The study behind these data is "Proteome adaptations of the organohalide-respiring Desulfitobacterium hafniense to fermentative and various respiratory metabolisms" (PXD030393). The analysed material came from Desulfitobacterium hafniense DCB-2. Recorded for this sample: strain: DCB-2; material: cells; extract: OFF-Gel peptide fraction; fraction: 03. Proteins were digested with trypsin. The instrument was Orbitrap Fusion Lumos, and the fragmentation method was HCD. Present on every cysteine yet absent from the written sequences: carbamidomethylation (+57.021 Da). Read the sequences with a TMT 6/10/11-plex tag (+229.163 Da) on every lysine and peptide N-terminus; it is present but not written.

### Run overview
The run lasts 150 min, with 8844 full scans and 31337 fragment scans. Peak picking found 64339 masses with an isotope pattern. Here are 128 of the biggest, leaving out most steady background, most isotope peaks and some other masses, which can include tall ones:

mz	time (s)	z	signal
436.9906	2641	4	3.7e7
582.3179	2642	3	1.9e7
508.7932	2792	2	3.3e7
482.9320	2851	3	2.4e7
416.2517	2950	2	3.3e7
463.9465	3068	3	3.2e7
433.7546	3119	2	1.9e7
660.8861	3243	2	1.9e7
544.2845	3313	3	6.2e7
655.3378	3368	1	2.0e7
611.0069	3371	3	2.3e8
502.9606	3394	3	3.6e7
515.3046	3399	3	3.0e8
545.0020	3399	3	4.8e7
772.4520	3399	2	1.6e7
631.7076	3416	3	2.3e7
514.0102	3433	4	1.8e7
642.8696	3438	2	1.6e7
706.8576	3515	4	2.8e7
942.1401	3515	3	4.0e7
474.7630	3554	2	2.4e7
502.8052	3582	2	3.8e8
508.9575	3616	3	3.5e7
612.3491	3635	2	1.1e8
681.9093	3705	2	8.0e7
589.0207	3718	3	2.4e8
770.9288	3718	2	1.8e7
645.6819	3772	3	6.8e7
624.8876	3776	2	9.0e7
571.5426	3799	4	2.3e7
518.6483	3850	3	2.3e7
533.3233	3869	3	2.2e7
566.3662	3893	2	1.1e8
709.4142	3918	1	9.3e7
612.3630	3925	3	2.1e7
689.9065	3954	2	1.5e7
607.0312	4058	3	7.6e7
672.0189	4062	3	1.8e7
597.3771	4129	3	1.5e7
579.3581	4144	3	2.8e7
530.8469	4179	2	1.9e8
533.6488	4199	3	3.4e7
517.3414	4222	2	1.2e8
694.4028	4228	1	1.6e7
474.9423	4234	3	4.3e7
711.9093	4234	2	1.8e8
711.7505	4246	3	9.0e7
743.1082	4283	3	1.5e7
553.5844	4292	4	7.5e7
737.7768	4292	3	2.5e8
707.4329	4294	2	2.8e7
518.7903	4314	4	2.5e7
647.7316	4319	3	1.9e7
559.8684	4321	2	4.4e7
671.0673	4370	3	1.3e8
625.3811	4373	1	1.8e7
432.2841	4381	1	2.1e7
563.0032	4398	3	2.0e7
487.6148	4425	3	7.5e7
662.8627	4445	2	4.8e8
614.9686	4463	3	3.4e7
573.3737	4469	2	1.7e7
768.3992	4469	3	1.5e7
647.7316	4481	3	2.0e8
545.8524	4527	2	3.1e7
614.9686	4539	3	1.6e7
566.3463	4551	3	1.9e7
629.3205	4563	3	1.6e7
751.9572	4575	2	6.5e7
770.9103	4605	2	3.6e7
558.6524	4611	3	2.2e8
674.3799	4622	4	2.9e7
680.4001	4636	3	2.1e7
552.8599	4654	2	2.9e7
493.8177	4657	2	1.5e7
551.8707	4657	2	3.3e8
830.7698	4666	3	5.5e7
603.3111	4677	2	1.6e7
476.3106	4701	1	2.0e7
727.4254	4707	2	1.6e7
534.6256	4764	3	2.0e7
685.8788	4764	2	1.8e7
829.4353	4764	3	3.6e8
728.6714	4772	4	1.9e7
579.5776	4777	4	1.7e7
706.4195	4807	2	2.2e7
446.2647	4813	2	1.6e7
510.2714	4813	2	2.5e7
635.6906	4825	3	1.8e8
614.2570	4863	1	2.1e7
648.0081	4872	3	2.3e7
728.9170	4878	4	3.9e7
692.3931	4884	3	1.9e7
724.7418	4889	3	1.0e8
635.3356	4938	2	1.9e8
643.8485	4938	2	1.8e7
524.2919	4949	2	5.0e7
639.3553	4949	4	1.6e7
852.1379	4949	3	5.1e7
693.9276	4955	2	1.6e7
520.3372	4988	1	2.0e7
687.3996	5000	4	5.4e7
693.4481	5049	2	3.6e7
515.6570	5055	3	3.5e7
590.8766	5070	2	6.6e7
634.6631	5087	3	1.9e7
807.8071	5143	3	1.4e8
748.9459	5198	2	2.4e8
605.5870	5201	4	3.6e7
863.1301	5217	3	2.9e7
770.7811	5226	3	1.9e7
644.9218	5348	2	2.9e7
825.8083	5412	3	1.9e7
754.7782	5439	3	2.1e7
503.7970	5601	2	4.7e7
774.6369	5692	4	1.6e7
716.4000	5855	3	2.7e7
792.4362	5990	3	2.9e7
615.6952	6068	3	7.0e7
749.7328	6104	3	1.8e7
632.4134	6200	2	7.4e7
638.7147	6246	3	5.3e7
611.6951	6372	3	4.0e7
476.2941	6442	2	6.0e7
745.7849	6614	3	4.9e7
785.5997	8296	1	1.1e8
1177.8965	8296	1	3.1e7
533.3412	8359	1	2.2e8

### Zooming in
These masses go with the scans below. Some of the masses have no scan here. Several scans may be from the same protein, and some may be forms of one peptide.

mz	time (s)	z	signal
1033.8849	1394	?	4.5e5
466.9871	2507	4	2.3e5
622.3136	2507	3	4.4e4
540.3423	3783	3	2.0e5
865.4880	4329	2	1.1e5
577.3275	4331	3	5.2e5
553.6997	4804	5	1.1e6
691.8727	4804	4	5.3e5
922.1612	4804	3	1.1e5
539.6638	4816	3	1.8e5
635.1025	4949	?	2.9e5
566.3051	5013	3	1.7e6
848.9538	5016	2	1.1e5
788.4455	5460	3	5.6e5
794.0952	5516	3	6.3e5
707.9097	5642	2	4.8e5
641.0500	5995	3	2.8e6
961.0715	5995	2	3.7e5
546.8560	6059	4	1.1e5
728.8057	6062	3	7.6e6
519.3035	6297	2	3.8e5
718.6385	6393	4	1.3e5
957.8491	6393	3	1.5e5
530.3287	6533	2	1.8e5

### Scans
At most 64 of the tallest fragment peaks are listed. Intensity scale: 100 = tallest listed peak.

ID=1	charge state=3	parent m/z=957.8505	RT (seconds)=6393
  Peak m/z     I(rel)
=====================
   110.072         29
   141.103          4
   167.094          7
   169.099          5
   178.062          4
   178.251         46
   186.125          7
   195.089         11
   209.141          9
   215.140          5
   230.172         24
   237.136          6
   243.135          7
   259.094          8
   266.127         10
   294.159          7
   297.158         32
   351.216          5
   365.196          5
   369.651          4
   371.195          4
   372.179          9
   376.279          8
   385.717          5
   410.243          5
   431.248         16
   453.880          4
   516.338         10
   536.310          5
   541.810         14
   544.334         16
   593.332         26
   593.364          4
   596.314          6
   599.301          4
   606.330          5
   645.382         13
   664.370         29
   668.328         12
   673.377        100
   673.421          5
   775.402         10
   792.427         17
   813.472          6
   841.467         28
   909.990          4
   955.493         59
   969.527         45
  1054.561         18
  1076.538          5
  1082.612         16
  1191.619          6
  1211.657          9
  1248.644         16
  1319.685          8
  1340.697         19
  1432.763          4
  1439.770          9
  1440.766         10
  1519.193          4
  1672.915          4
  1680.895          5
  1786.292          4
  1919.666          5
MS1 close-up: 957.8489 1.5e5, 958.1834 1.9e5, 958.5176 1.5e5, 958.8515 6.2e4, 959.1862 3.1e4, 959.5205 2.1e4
Fragment ions: b4 673.38 | y6 955.49 | b7 969.53 | internal PAQ 297.16 | y4 664.37 | immonium H 110.07 | b6 841.47 | y3 593.33 | intact tag 230.17 | b10 1340.70 | y7 1054.56 | y5 792.43 | b3 544.33 | b2 431.25 | y9 1248.64 | b8 1082.61 | a4 645.38 | internal PAQIEE 668.33 | internal GH 195.09 | internal AGH 266.13 | a3 516.34 | y5-NH3 775.40 | b11+i 1440.77 | internal HV-CO 209.14 | b9 1211.66 | b11 1439.77 | internal IEE 372.18 | y1 376.28 | y10 1319.69 | internal EE 259.09 | internal LE 243.14 | internal GH-CO 167.09 | internal GHV 294.16 | y8 1191.62 | internal HV 237.14 | y8^2 596.31 | a6 813.47 | internal PAQI 410.24 | y2 536.31 | internal PA 169.10 | internal AGHV 365.20 | internal LE-CO 215.14 | internal PA-CO 141.10 | y11 1432.76 | internal QIE 371.20
Suggested sequence: SNLEPAQIEEVIAGHVYQAGCK
Chance of being right: 0.99
Could also be: none found
Protein: Acetyl-CoA acetyltransferase (Dhaf_3545, B8FQA2)

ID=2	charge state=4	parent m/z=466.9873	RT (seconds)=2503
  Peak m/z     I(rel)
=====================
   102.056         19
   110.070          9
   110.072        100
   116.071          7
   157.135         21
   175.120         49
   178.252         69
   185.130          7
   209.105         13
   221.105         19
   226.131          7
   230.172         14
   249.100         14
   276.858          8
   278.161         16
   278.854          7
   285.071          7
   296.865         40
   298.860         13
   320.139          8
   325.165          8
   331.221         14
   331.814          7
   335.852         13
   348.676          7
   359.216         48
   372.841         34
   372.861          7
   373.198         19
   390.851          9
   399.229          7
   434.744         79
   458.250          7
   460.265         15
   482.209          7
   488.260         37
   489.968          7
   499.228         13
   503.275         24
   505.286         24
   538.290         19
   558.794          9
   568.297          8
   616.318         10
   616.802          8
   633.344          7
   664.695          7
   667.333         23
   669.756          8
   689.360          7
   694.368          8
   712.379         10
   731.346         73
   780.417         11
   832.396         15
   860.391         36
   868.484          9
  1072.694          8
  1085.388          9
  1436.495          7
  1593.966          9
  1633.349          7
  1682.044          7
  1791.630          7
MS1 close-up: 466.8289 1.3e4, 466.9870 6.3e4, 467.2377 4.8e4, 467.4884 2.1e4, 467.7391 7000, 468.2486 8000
Fragment ions: immonium H 110.07 | y7^2 434.74 | b4 731.35 | y1 175.12 | b1 359.22 | b2 488.26 | b5 860.39 | y8^2 503.28 | y5-NH3 667.33 | internal AL-CO 157.14 | immonium E 102.06 | y4-NH3 538.29 | y4^2 278.16 | a5 832.40 | a2 460.27 | y2 331.22 | intact tag 230.17 | y8^3 335.85 | b6^2 499.23 | internal HA 209.11 | y6-NH3 780.42 | b3 616.32 | y7 868.48 | y9-H2O^2 558.79 | y10-NH3^2 616.80 | y3-NH3^2 226.13 | internal AL 185.13 | y6^2 399.23
Suggested sequence: EEQDEHALESHRR
Chance of being right: 0.99
Could also be: none found
Protein: Acetyl-CoA acetyltransferase (Dhaf_3545, B8FQA2)

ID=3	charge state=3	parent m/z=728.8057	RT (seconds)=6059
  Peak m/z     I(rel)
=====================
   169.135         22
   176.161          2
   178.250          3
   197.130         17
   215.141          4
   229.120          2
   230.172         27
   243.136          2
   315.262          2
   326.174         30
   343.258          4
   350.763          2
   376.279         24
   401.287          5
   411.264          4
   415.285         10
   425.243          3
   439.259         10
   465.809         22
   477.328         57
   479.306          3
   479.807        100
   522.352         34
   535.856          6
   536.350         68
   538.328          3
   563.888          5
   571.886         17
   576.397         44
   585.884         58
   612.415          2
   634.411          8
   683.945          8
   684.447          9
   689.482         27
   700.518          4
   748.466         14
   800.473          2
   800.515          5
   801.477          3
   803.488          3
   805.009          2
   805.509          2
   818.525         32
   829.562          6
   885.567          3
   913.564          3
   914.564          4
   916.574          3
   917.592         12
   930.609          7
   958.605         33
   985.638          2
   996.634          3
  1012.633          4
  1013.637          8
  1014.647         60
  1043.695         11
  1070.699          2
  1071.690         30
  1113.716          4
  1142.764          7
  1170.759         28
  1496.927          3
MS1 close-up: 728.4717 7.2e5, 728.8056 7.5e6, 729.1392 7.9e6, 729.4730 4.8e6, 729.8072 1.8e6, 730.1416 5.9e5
Fragment ions: b4^2 479.81 | b5^2 536.35 | y7 1014.65 | b6^2 585.88 | y2 477.33 | y3 576.40 | b4 958.61 | y5 818.53 | b5 1071.69 | internal PVE 326.17 | b6 1170.76 | y4 689.48 | intact tag 230.17 | y1 376.28 | internal VP-CO 169.14 | internal VP 197.13 | b9^2 748.47 | y6 917.59 | a5 1043.70 | internal EIVP 439.26 | b3^2 415.29 | b8^2+i 684.45 | b8^2 683.95 | b7^2 634.41 | a4 930.61 | a6 1142.76 | b3 829.56 | y5-H2O 800.52 | y8 1113.72 | b2 700.52 | internal EI-CO 215.14 | b1 343.26 | y7-H2O 996.63 | internal PVEIV 538.33 | internal VPVE 425.24 | b10^2+i 805.51 | internal VE 229.12 | a1 315.26 | b2^2 350.76 | b10^2 805.01 | internal EI 243.14
Suggested sequence: LKEEIVPVEIVTK
Chance of being right: 0.99
Could also be: none found
Protein: Acetyl-CoA acetyltransferase (Dhaf_3545, B8FQA2)

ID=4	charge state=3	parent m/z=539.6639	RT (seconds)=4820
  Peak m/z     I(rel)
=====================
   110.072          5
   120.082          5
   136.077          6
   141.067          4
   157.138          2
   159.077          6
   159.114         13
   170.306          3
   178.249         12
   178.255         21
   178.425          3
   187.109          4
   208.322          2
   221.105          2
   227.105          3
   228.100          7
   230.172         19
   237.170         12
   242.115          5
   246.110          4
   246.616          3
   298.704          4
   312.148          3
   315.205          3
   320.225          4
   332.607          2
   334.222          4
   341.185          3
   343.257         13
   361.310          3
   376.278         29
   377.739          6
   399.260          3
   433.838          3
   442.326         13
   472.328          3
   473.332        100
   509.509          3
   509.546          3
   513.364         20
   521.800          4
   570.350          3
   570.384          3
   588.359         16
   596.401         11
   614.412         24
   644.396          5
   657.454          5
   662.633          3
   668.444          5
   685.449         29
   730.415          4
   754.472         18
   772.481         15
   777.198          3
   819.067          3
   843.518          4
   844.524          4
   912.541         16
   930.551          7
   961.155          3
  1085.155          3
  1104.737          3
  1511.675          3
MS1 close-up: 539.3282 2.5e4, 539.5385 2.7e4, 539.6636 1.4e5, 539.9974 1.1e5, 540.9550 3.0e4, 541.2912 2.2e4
Fragment ions: y2 473.33 | y1 376.28 | b5 685.45 | b4 614.41 | b3 513.36 | intact tag 230.17 | b6-H2O 754.47 | b8-H2O 912.54 | y3 588.36 | b6 772.48 | b1 343.26 | internal SV-CO 159.11 | b2 442.33 | y2^2 237.17 | b4-H2O 596.40 | internal SAS-H2O 228.10 | b8 930.55 | internal AS 159.08 | a5 657.45 | internal SV 187.11 | internal AS-H2O 141.07 | b7+i 844.52 | b7 843.52 | internal SAS 246.11 | y3-H2O 570.35
Suggested sequence: IVATASASVDPK
Chance of being right: 0.99
Could also be: none found
Protein: Acetyl-CoA acetyltransferase (Dhaf_3545, B8FQA2)

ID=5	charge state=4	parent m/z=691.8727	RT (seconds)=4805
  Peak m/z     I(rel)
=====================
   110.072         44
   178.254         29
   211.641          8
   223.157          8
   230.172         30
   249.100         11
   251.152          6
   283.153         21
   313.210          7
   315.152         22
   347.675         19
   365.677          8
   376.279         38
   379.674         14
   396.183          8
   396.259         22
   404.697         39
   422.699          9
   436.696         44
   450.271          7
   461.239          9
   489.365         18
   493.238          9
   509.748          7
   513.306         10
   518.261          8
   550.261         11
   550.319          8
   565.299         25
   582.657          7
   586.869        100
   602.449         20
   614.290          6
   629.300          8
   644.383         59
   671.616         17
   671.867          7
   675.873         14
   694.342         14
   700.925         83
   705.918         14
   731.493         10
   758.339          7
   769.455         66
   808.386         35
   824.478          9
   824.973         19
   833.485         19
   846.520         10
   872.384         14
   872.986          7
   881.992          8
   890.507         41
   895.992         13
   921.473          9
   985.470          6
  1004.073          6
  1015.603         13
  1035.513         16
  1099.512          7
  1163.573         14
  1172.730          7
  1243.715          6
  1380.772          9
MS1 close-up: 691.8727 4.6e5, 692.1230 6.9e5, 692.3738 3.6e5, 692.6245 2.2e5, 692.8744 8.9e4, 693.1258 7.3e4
Fragment ions: y8^2 586.87 | y10^2 700.93 | y11^2 769.46 | y9^2 644.38 | immonium H 110.07 | b5^2 436.70 | y13^2 890.51 | y1 376.28 | b5-CH4SO 808.39 | intact tag 230.17 | b3-CH4SO 565.30 | b3^2 315.15 | y3 602.45 | y12^2 833.49 | y12-NH3^2 824.97 | y2 489.37 | b7-CH4SO 1035.51 | b5 872.38 | prec-CH4SO^4 675.87 | b8-CH4SO 1163.57 | b4^2 379.67 | b4-CH4SO 694.34 | b7^2 550.26 | y5 846.52 | y4 731.49 | y11^3 513.31 | b6^2 493.24 | y12-H2O^2 824.48 | b6-CH4SO 921.47 | internal HI-CO 223.16 | b3 629.30 | y13-NH3^2 881.99 | b7 1099.51 | b2-CH4SO 450.27 | y8 1172.73 | b4 758.34 | y15^2 1004.07 | internal HI 251.15 | b6 985.47 | b8^2 614.29
Suggested sequence: M[Oxidation]HDENLNQHIDGLRDELIK
Chance of being right: 0.99
Could also be: none found
Protein: Dipeptidase (Dhaf_2770, B8FX75)

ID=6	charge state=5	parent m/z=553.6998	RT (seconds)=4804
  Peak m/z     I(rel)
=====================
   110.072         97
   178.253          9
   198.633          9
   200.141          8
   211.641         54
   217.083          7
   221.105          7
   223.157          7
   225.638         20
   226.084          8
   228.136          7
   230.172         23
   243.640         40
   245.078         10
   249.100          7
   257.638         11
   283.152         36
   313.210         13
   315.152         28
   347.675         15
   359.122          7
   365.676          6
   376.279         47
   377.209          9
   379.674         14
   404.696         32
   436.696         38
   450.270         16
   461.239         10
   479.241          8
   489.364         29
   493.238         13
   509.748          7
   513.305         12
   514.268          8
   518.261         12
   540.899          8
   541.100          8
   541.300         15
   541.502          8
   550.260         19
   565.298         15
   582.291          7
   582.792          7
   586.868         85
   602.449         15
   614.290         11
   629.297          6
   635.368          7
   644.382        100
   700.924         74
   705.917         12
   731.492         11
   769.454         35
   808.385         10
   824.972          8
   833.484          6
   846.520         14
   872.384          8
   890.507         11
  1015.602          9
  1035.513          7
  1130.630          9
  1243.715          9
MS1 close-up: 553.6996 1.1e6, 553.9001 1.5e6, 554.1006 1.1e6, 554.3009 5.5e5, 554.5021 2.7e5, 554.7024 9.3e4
The same neutral mass as scan 5, at another charge and at about the same time. Shared peaks include that scan's y5, y8^2, y9^2, y10^2, y11^2, y11^3, y12^2 and y13^2.
Fragment ions: y9^2 644.38 | immonium H 110.07 | y8^2 586.87 | y10^2 700.92 | y1 376.28 | b5^2 436.70 | y11^2 769.45 | y2 489.36 | b3^2 315.15 | intact tag 230.17 | b7^2 550.26 | b2-CH4SO 450.27 | y3 602.45 | prec-CH4SO^5+2i 541.30 | b3-CH4SO 565.30 | b4^2 379.67 | y5 846.52 | b6^2 493.24 | y11^3 513.31 | b8^2 614.29 | b2^2 257.64 | y13^2 890.51 | y4 731.49 | b5-CH4SO 808.39 | internal DE 245.08 | b1 377.21 | prec-CH4SO^5 540.90 | b2 514.27 | b5 872.38 | y12-NH3^2 824.97 | prec-CH4SO^5+i 541.10 | internal NL-CO 200.14 | prec-CH4SO^5+3i 541.50 | internal NL 228.14 | b7-CH4SO 1035.51 | internal DE-CO 217.08 | internal DEN 359.12 | y12^2 833.48 | b3 629.30
Suggested sequence: M[Oxidation]HDENLNQHIDGLRDELIK
Chance of being right: 0.99
Could also be: none found
Protein: Dipeptidase (Dhaf_2770, B8FX75)

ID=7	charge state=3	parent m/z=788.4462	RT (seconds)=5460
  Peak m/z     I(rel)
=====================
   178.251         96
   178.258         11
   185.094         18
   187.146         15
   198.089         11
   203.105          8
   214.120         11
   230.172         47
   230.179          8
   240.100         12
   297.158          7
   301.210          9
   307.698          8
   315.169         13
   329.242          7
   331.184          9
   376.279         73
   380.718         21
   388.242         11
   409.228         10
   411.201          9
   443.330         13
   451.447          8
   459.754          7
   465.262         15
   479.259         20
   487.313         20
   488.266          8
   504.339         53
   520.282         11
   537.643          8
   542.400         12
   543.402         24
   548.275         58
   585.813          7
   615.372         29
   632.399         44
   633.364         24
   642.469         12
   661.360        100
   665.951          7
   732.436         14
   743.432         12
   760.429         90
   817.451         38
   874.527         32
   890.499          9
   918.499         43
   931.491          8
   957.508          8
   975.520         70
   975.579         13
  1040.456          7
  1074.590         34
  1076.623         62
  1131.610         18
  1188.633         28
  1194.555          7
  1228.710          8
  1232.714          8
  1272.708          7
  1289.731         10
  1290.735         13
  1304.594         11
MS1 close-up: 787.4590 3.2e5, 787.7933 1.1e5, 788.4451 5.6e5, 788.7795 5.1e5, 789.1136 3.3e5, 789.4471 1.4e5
Fragment ions: b4 661.36 | b5 760.43 | y1 376.28 | b8 975.52 | y7 1076.62 | b3 548.28 | y2 504.34 | intact tag 230.17 | y3 632.40 | b7 918.50 | b6 817.45 | b9 1074.59 | y5 874.53 | y3-NH3 615.37 | b11 1188.63 | a4 633.36 | y2-NH3 487.31 | b10 1131.61 | internal TT-H2O 185.09 | a5 732.44 | internal VGTG 315.17 | y6 975.58 | y10+i 1290.74 | y4-H2O 743.43 | b2 388.24 | a3 520.28 | internal GVG 214.12 | y10 1289.73 | a7 890.50 | b1 301.21 | b8-H2O 957.51 | internal TT 203.11 | y9 1232.71 | y10-NH3 1272.71
Suggested sequence: ASCIVGTGVGGVTTLEQQK
Chance of being right: 0.99
Could also be: none found
Protein: 3-oxoacyl-[acyl-carrier-protein] synthase 2 (Dhaf_3814, B8FRS0)

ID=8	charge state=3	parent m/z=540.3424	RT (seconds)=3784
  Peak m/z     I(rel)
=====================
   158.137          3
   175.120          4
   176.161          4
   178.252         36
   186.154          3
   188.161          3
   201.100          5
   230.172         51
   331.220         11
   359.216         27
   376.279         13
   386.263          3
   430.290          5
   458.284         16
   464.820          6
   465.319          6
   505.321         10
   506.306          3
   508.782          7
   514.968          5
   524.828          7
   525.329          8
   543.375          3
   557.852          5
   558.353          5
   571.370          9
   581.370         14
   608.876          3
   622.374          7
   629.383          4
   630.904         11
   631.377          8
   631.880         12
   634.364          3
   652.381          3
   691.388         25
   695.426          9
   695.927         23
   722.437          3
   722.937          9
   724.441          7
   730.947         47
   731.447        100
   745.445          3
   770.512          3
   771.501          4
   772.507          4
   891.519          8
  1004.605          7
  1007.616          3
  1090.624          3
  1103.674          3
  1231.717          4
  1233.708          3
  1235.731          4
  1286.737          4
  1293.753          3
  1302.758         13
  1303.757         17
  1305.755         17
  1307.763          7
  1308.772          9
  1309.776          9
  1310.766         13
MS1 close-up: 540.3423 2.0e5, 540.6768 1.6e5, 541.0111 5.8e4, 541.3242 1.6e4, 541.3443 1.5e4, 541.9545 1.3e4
Fragment ions: intact tag 230.17 | b1 359.22 | y4 691.39 | b2 458.28 | y6^2 581.37 | y1 376.28 | y7^2 630.90 | a1 331.22 | y2 505.32 | b3 571.37 | y5^2+i 525.33 | y5^2 524.83 | b7^2 622.37 | b4^2+i 465.32 | b4^2 464.82 | b6^2+i 558.35 | a2 430.29 | b6^2 557.85 | a3 543.38 | y3 634.36
Suggested sequence: EVIKGEEK
Chance of being right: 0.99
Could also be: none found
Protein: DUF4179 domain-containing protein (Dhaf_2272, B8FSU2)

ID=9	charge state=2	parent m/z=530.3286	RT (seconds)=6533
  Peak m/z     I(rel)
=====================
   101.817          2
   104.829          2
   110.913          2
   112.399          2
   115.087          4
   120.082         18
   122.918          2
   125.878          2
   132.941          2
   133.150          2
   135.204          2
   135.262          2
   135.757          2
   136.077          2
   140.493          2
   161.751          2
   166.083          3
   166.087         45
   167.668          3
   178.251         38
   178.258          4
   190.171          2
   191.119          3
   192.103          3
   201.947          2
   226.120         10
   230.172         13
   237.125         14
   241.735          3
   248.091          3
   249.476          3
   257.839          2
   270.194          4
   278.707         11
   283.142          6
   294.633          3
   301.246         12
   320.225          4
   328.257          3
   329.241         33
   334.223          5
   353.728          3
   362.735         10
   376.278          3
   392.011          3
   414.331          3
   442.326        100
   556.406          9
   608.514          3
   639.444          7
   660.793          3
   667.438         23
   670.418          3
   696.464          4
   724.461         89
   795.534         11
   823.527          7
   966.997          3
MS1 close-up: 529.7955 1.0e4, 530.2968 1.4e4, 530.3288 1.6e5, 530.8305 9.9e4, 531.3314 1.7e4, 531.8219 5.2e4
Fragment ions: b2 442.33 | b5 724.46 | y1 166.09 | b1 329.24 | b4 667.44 | immonium F 120.08 | y2 237.13 | intact tag 230.17 | a1 301.25 | a6 795.53 | internal PQ 226.12 | a4 639.44 | b6 823.53 | internal PQG 283.14 | a5 696.46 | a2 414.33
Suggested sequence: VLPQGVAF
Chance of being right: 0.99
Could also be: none found
Protein: Dipeptidase (Dhaf_2770, B8FX75)

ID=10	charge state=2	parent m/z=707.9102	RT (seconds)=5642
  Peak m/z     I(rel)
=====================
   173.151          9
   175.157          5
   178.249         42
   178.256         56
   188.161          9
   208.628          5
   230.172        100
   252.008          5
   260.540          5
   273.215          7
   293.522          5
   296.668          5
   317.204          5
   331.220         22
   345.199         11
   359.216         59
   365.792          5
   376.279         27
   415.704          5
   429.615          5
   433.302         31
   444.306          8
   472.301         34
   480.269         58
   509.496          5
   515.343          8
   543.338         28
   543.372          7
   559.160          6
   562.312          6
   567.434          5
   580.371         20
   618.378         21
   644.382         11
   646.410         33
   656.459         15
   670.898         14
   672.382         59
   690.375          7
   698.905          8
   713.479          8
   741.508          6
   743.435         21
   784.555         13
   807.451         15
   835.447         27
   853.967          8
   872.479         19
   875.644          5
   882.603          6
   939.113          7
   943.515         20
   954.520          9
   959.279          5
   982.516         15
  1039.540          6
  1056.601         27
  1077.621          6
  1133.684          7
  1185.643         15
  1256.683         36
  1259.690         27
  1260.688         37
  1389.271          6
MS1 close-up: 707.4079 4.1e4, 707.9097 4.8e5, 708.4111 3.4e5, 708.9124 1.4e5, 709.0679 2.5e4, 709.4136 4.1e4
Fragment ions: intact tag 230.17 | b1 359.22 | b4 672.38 | b2 472.30 | y2 433.30 | b3 543.34 | y7 1056.60 | y1 376.28 | b5 835.45 | a1 331.22 | y4 743.44 | y3 580.37 | y6 943.52 | y5 872.48 | a5 807.45 | b6 982.52 | a6 954.52 | a3 515.34 | prec-H2O^2 698.91 | a2 444.31 | b7 1039.54
Suggested sequence: ELAEYFGK
Chance of being right: 0.99
Could also be: none found
Protein: Small ribosomal subunit protein uS9 (rpsI, B8FW05)

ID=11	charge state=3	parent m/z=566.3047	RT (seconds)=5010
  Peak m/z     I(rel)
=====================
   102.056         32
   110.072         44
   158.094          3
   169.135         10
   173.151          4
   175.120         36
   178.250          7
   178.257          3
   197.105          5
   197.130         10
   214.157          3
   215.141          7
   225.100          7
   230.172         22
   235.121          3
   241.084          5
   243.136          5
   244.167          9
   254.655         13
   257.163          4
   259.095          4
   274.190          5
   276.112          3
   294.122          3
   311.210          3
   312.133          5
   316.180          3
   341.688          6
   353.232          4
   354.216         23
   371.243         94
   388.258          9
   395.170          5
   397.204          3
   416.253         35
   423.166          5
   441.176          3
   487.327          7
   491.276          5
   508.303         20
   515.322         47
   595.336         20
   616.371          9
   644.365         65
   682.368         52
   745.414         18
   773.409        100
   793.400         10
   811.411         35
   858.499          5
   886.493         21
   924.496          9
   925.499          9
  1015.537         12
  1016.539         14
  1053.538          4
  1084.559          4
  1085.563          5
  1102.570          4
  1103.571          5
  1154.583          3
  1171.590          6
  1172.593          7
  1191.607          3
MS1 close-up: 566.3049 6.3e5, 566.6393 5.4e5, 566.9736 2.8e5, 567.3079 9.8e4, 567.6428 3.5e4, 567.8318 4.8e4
Fragment ions: b4 773.41 | y3 371.24 | b3 644.37 | y6 682.37 | b2 515.32 | immonium H 110.07 | y1 175.12 | y7 811.41 | b1 416.25 | immonium E 102.06 | y3-NH3 354.22 | intact tag 230.17 | b5 886.49 | y5 595.34 | y4 508.30 | a4 745.41 | b6+i 1016.54 | y4^2 254.66 | b6 1015.54 | internal PV-CO 169.14 | internal PV 197.13 | y7-H2O 793.40 | y8+i 925.50 | y8 924.50 | a3 616.37 | a1 388.26 | a2 487.33 | b8-H2O+i 1172.59 | internal EL-CO 215.14 | internal SH 225.10 | b8-H2O 1171.59 | y6^2 341.69 | internal SH-CO 197.11 | a5 858.50 | internal EL 243.14 | y2 274.19 | b7-H2O+i 1085.56 | internal SSH 312.13 | internal EE-H2O 241.08 | y4-NH3 491.28 | internal EE 259.10 | y3-H2O 353.23 | y2-NH3 257.16 | b7 1102.57 | b7-H2O 1084.56 | y9 1053.54 | internal SSH-H2O 294.12 | y1-NH3 158.09 | internal HP 235.12 | y7-H2O^2 397.20 | internal ESSH 441.18
Suggested sequence: WVEELESSHPVR
Chance of being right: 0.99
Could also be: none found
Protein: Stage IV sporulation protein A (Dhaf_3378, B8G2P6)

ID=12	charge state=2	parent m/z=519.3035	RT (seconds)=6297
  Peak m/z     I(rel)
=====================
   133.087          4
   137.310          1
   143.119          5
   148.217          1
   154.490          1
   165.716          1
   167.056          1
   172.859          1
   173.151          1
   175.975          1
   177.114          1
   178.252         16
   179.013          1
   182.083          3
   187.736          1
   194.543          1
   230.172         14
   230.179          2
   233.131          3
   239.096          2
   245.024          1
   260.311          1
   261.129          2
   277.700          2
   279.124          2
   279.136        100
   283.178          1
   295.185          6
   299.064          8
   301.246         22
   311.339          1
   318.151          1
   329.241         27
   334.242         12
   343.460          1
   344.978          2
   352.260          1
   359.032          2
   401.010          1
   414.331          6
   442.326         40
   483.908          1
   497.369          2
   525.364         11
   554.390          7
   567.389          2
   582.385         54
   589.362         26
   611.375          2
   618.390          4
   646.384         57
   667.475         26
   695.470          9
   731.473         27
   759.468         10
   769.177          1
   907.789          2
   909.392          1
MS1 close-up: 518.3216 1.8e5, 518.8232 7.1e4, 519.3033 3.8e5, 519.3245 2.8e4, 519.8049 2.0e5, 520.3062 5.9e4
Fragment ions: y2 279.14 | b4 646.38 | b4-CH4SO 582.39 | b2 442.33 | b1 329.24 | a5 731.47 | b3 589.36 | a1 301.25 | intact tag 230.17 | b3-CH4SO 525.36 | b5 759.47 | b5-CH4SO 695.47 | a2 414.33 | a4 618.39 | y1 182.08 | internal LM[Oxidation] 261.13 | internal LM[Oxidation]G 318.15
Suggested sequence: VLM[Oxidation]GIPY
Chance of being right: 0.99
Could also be: none found
Protein: Glycoside hydrolase family 18 (Dhaf_4489, B8FWJ2)

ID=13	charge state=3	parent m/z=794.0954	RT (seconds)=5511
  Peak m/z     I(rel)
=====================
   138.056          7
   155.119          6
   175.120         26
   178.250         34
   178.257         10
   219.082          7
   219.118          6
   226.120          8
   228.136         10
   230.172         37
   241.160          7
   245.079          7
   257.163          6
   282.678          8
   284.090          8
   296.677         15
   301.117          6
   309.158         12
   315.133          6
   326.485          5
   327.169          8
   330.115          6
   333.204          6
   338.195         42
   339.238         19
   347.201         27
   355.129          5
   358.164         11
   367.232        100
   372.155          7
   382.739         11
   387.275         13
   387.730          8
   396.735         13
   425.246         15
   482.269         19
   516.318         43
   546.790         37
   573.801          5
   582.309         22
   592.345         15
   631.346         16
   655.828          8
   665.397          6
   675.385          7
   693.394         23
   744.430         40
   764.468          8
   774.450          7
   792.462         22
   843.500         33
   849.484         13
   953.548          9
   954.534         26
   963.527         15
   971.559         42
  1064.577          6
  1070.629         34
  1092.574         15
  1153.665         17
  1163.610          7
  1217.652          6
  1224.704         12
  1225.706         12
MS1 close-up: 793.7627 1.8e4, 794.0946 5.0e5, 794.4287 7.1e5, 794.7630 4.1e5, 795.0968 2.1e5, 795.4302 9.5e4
Fragment ions: b1 367.23 | y4 516.32 | b4-H2O^2 338.20 | y8 971.56 | y6 744.43 | b8^2 546.79 | intact tag 230.17 | y9 1070.63 | y7 843.50 | b4^2 347.20 | y8-NH3 954.53 | y1 175.12 | b4 693.39 | b9^2 582.31 | b5 792.46 | a1 339.24 | b7^2 482.27 | y10-CH4SO 1153.67 | y5 631.35 | b7 963.53 | b3 592.35 | b3^2 296.68 | b6^2 425.25 | b8 1092.57 | b6 849.48 | b5^2 396.74 | y3 387.28 | internal PQT-H2O 309.16 | y11-CH4SO+i 1225.71 | y11-CH4SO 1224.70 | internal IDE 358.16 | internal VQ 228.14 | y8-H2O 953.55 | internal PQT 327.17 | a5 764.47 | internal PQ 226.12 | b5-H2O^2 387.73 | b10^2 655.83 | b4-H2O 675.39 | internal GNEA 372.16 | internal DE 245.08 | internal AM[Oxidation] 219.08 | b5-H2O 774.45 | b9 1163.61 | internal GNE 301.12 | y2-NH3 257.16 | internal NEA 315.13 | a4 665.40 | a8 1064.58 | b9-NH3^2 573.80
Suggested sequence: HPQTVGNEAM[Oxidation]VQVIDELVR
Chance of being right: 0.99
Could also be: none found
Protein: Diadenylate cyclase (dacA, B8FX09)

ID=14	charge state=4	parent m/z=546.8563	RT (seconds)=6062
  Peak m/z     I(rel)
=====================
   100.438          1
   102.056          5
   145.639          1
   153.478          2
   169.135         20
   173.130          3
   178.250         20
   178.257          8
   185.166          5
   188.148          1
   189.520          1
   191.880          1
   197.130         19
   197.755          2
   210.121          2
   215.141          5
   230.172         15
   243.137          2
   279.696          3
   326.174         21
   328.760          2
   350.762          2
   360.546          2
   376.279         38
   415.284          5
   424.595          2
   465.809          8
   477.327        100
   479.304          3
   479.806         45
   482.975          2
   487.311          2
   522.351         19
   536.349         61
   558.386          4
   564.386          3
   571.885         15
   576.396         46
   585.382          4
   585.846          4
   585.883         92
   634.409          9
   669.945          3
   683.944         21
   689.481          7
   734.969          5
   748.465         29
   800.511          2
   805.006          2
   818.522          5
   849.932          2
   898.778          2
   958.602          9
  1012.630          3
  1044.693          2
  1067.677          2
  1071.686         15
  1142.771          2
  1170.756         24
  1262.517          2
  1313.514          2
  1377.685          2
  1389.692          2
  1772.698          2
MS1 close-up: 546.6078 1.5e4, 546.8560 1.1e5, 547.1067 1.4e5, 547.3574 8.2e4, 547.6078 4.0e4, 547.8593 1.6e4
Same neutral mass as scan 3, in a different charge state and at about the same time. The peaks in common include that scan's b8^2, b9^2, b10^2, y1, y2, y3, y4 and y5.
Fragment ions: y2 477.33 | b6^2 585.88 | b5^2 536.35 | y3 576.40 | b4^2 479.81 | y1 376.28 | b9^2 748.47 | b6 1170.76 | internal PVE 326.17 | b8^2 683.94 | internal VP-CO 169.14 | internal VP 197.13 | b5 1071.69 | intact tag 230.17 | b7^2 634.41 | b4 958.60 | y4 689.48 | b3^2 415.28 | immonium E 102.06 | y5 818.52 | internal EI-CO 215.14 | y3-H2O 558.39 | y3-H2O^2 279.70 | b10^2 805.01 | y5-H2O 800.51 | internal KE 487.31 | internal EI 243.14 | b2^2 350.76
Suggested sequence: LKEEIVPVEIVTK
Chance of being right: 0.99
Could also be: none found
Protein: Acetyl-CoA acetyltransferase (Dhaf_3545, B8FQA2)

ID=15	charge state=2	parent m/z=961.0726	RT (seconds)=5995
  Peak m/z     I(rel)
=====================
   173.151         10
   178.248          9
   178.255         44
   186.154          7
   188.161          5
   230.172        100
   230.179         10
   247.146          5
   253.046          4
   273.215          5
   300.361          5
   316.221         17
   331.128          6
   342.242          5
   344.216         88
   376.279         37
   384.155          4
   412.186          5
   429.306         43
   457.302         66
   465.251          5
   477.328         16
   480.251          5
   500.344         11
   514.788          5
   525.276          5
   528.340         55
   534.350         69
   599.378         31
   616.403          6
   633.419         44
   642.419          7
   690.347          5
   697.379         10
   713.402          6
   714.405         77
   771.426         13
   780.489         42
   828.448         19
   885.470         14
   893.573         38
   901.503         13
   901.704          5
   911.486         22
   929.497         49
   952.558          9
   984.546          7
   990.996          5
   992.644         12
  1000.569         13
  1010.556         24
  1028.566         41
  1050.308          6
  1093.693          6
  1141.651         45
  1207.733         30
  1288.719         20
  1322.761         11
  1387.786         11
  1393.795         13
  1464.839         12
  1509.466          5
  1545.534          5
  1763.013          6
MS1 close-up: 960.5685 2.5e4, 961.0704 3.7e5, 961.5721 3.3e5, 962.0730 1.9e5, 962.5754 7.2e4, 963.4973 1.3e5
Fragment ions: intact tag 230.17 | b1 344.22 | b5 714.41 | y3 534.35 | b2 457.30 | b3 528.34 | b8 929.50 | b10 1141.65 | y4 633.42 | a2 429.31 | y5 780.49 | b9 1028.57 | y6 893.57 | y1 376.28 | b4 599.38 | y10 1207.73 | b9-H2O 1010.56 | b8-H2O 911.49 | b11 1288.72 | b7 828.45 | a1 316.22 | y2 477.33 | y12 1393.80 | a8 901.50 | a9 1000.57 | b6 771.43 | y7 992.64 | y13 1464.84 | b12 1387.79 | y11 1322.76 | a3 500.34 | b5-NH3 697.38 | prec-NH3^2 952.56 | y8 1093.69 | internal DGGT 331.13 | internal FV 247.15
Suggested sequence: NLAADGGTVLFVGTK
Chance of being right: 0.99
Could also be: none found
Protein: Small ribosomal subunit protein uS2 (rpsB, B8FRG5)

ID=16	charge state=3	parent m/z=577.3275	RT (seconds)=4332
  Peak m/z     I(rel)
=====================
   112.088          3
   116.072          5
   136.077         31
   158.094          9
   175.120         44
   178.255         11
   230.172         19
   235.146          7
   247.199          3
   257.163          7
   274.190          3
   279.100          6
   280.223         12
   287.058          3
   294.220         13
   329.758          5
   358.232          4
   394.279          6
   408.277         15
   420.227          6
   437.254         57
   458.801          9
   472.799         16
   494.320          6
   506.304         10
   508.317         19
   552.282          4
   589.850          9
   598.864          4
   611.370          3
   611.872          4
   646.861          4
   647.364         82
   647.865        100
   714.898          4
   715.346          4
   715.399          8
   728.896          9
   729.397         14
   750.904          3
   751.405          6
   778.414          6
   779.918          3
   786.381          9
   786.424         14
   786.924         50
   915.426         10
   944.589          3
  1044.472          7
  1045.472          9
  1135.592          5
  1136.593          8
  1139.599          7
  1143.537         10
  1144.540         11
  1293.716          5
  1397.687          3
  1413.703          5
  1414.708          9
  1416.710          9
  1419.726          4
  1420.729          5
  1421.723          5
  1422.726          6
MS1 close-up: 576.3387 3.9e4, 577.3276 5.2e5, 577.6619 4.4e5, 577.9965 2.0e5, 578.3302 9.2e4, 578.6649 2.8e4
Fragment ions: b7^2+i 647.87 | b7^2 647.36 | y3 437.25 | y1 175.12 | immonium Y 136.08 | b5^2 508.32 | intact tag 230.17 | b4^2 472.80 | b3^2 408.28 | b8^2+i 729.40 | b1^2 294.22 | y9+i 1144.54 | y9 1143.54 | y7 915.43 | b8^2 728.90 | y6 786.38 | y1-NH3 158.09 | b6^2 589.85 | y2-NH3 257.16 | y8 1044.47 | y3-NH3 420.23 | internal YN[Deamidated] 279.10 | b7 1293.72 | y4 552.28 | y5 715.35 | y2 274.19 | b4 944.59 | immonium R-NH3 112.09
Suggested sequence: KVEEAYN[Deamidated]YVR
Chance of being right: 0.99
Could also be: none found
Protein: Small ribosomal subunit protein uS2 (rpsB, B8FRG5)

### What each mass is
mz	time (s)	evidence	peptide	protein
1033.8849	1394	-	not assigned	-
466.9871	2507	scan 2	EEQDEHALESHRR	Acetyl-CoA acetyltransferase (B8FQA2)
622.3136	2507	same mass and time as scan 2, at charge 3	EEQDEHALESHRR	Acetyl-CoA acetyltransferase (B8FQA2)
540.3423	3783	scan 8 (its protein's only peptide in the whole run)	EVIKGEEK	DUF4179 domain-containing protein (B8FSU2) (rests on one peptide)
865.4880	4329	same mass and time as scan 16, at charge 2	KVEEAYN[Deamidated]YVR	rpsB
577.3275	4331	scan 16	KVEEAYN[Deamidated]YVR	rpsB
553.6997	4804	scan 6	M[Oxidation]HDENLNQHIDGLRDELIK	Dipeptidase (B8FX75)
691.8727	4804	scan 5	M[Oxidation]HDENLNQHIDGLRDELIK	Dipeptidase (B8FX75)
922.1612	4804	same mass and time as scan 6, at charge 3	M[Oxidation]HDENLNQHIDGLRDELIK	Dipeptidase (B8FX75)
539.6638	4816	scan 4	IVATASASVDPK	Acetyl-CoA acetyltransferase (B8FQA2)
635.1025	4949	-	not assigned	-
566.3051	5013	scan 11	WVEELESSHPVR	Stage IV sporulation protein A (B8G2P6)
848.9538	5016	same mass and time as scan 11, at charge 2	WVEELESSHPVR	Stage IV sporulation protein A (B8G2P6)
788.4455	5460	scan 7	ASCIVGTGVGGVTTLEQQK	3-oxoacyl-[acyl-carrier-protein] synthase 2 (B8FRS0)
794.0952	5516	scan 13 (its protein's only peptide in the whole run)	HPQTVGNEAM[Oxidation]VQVIDELVR	dacA (rests on one peptide)
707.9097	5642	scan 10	ELAEYFGK	rpsI
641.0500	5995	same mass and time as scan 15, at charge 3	NLAADGGTVLFVGTK	rpsB
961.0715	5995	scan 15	NLAADGGTVLFVGTK	rpsB
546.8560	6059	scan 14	LKEEIVPVEIVTK	Acetyl-CoA acetyltransferase (B8FQA2)
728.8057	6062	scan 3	LKEEIVPVEIVTK	Acetyl-CoA acetyltransferase (B8FQA2)
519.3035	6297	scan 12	VLM[Oxidation]GIPY	Glycoside hydrolase family 18 (B8FWJ2)
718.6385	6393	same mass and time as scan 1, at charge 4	SNLEPAQIEEVIAGHVYQAGCK	Acetyl-CoA acetyltransferase (B8FQA2)
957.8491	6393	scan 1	SNLEPAQIEEVIAGHVYQAGCK	Acetyl-CoA acetyltransferase (B8FQA2)
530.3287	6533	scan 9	VLPQGVAF	Dipeptidase (B8FX75)

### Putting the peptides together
- Scans 1, 2, 3, 4 and 14: 4 peptides of Acetyl-CoA acetyltransferase (Dhaf_3545, B8FQA2). These scans cover residues 41-62, 173-185, 195-207 and 275-286 of its 393 residues.
- Scans 5, 6 and 9: 2 peptides of Dipeptidase (Dhaf_2770, B8FX75). These scans cover residues 1-19 and 420-427 of its 467 residues.
- Scans 15 and 16: 2 peptides of Small ribosomal subunit protein uS2 (rpsB, B8FRG5). These scans cover residues 49-73 of its 244 residues.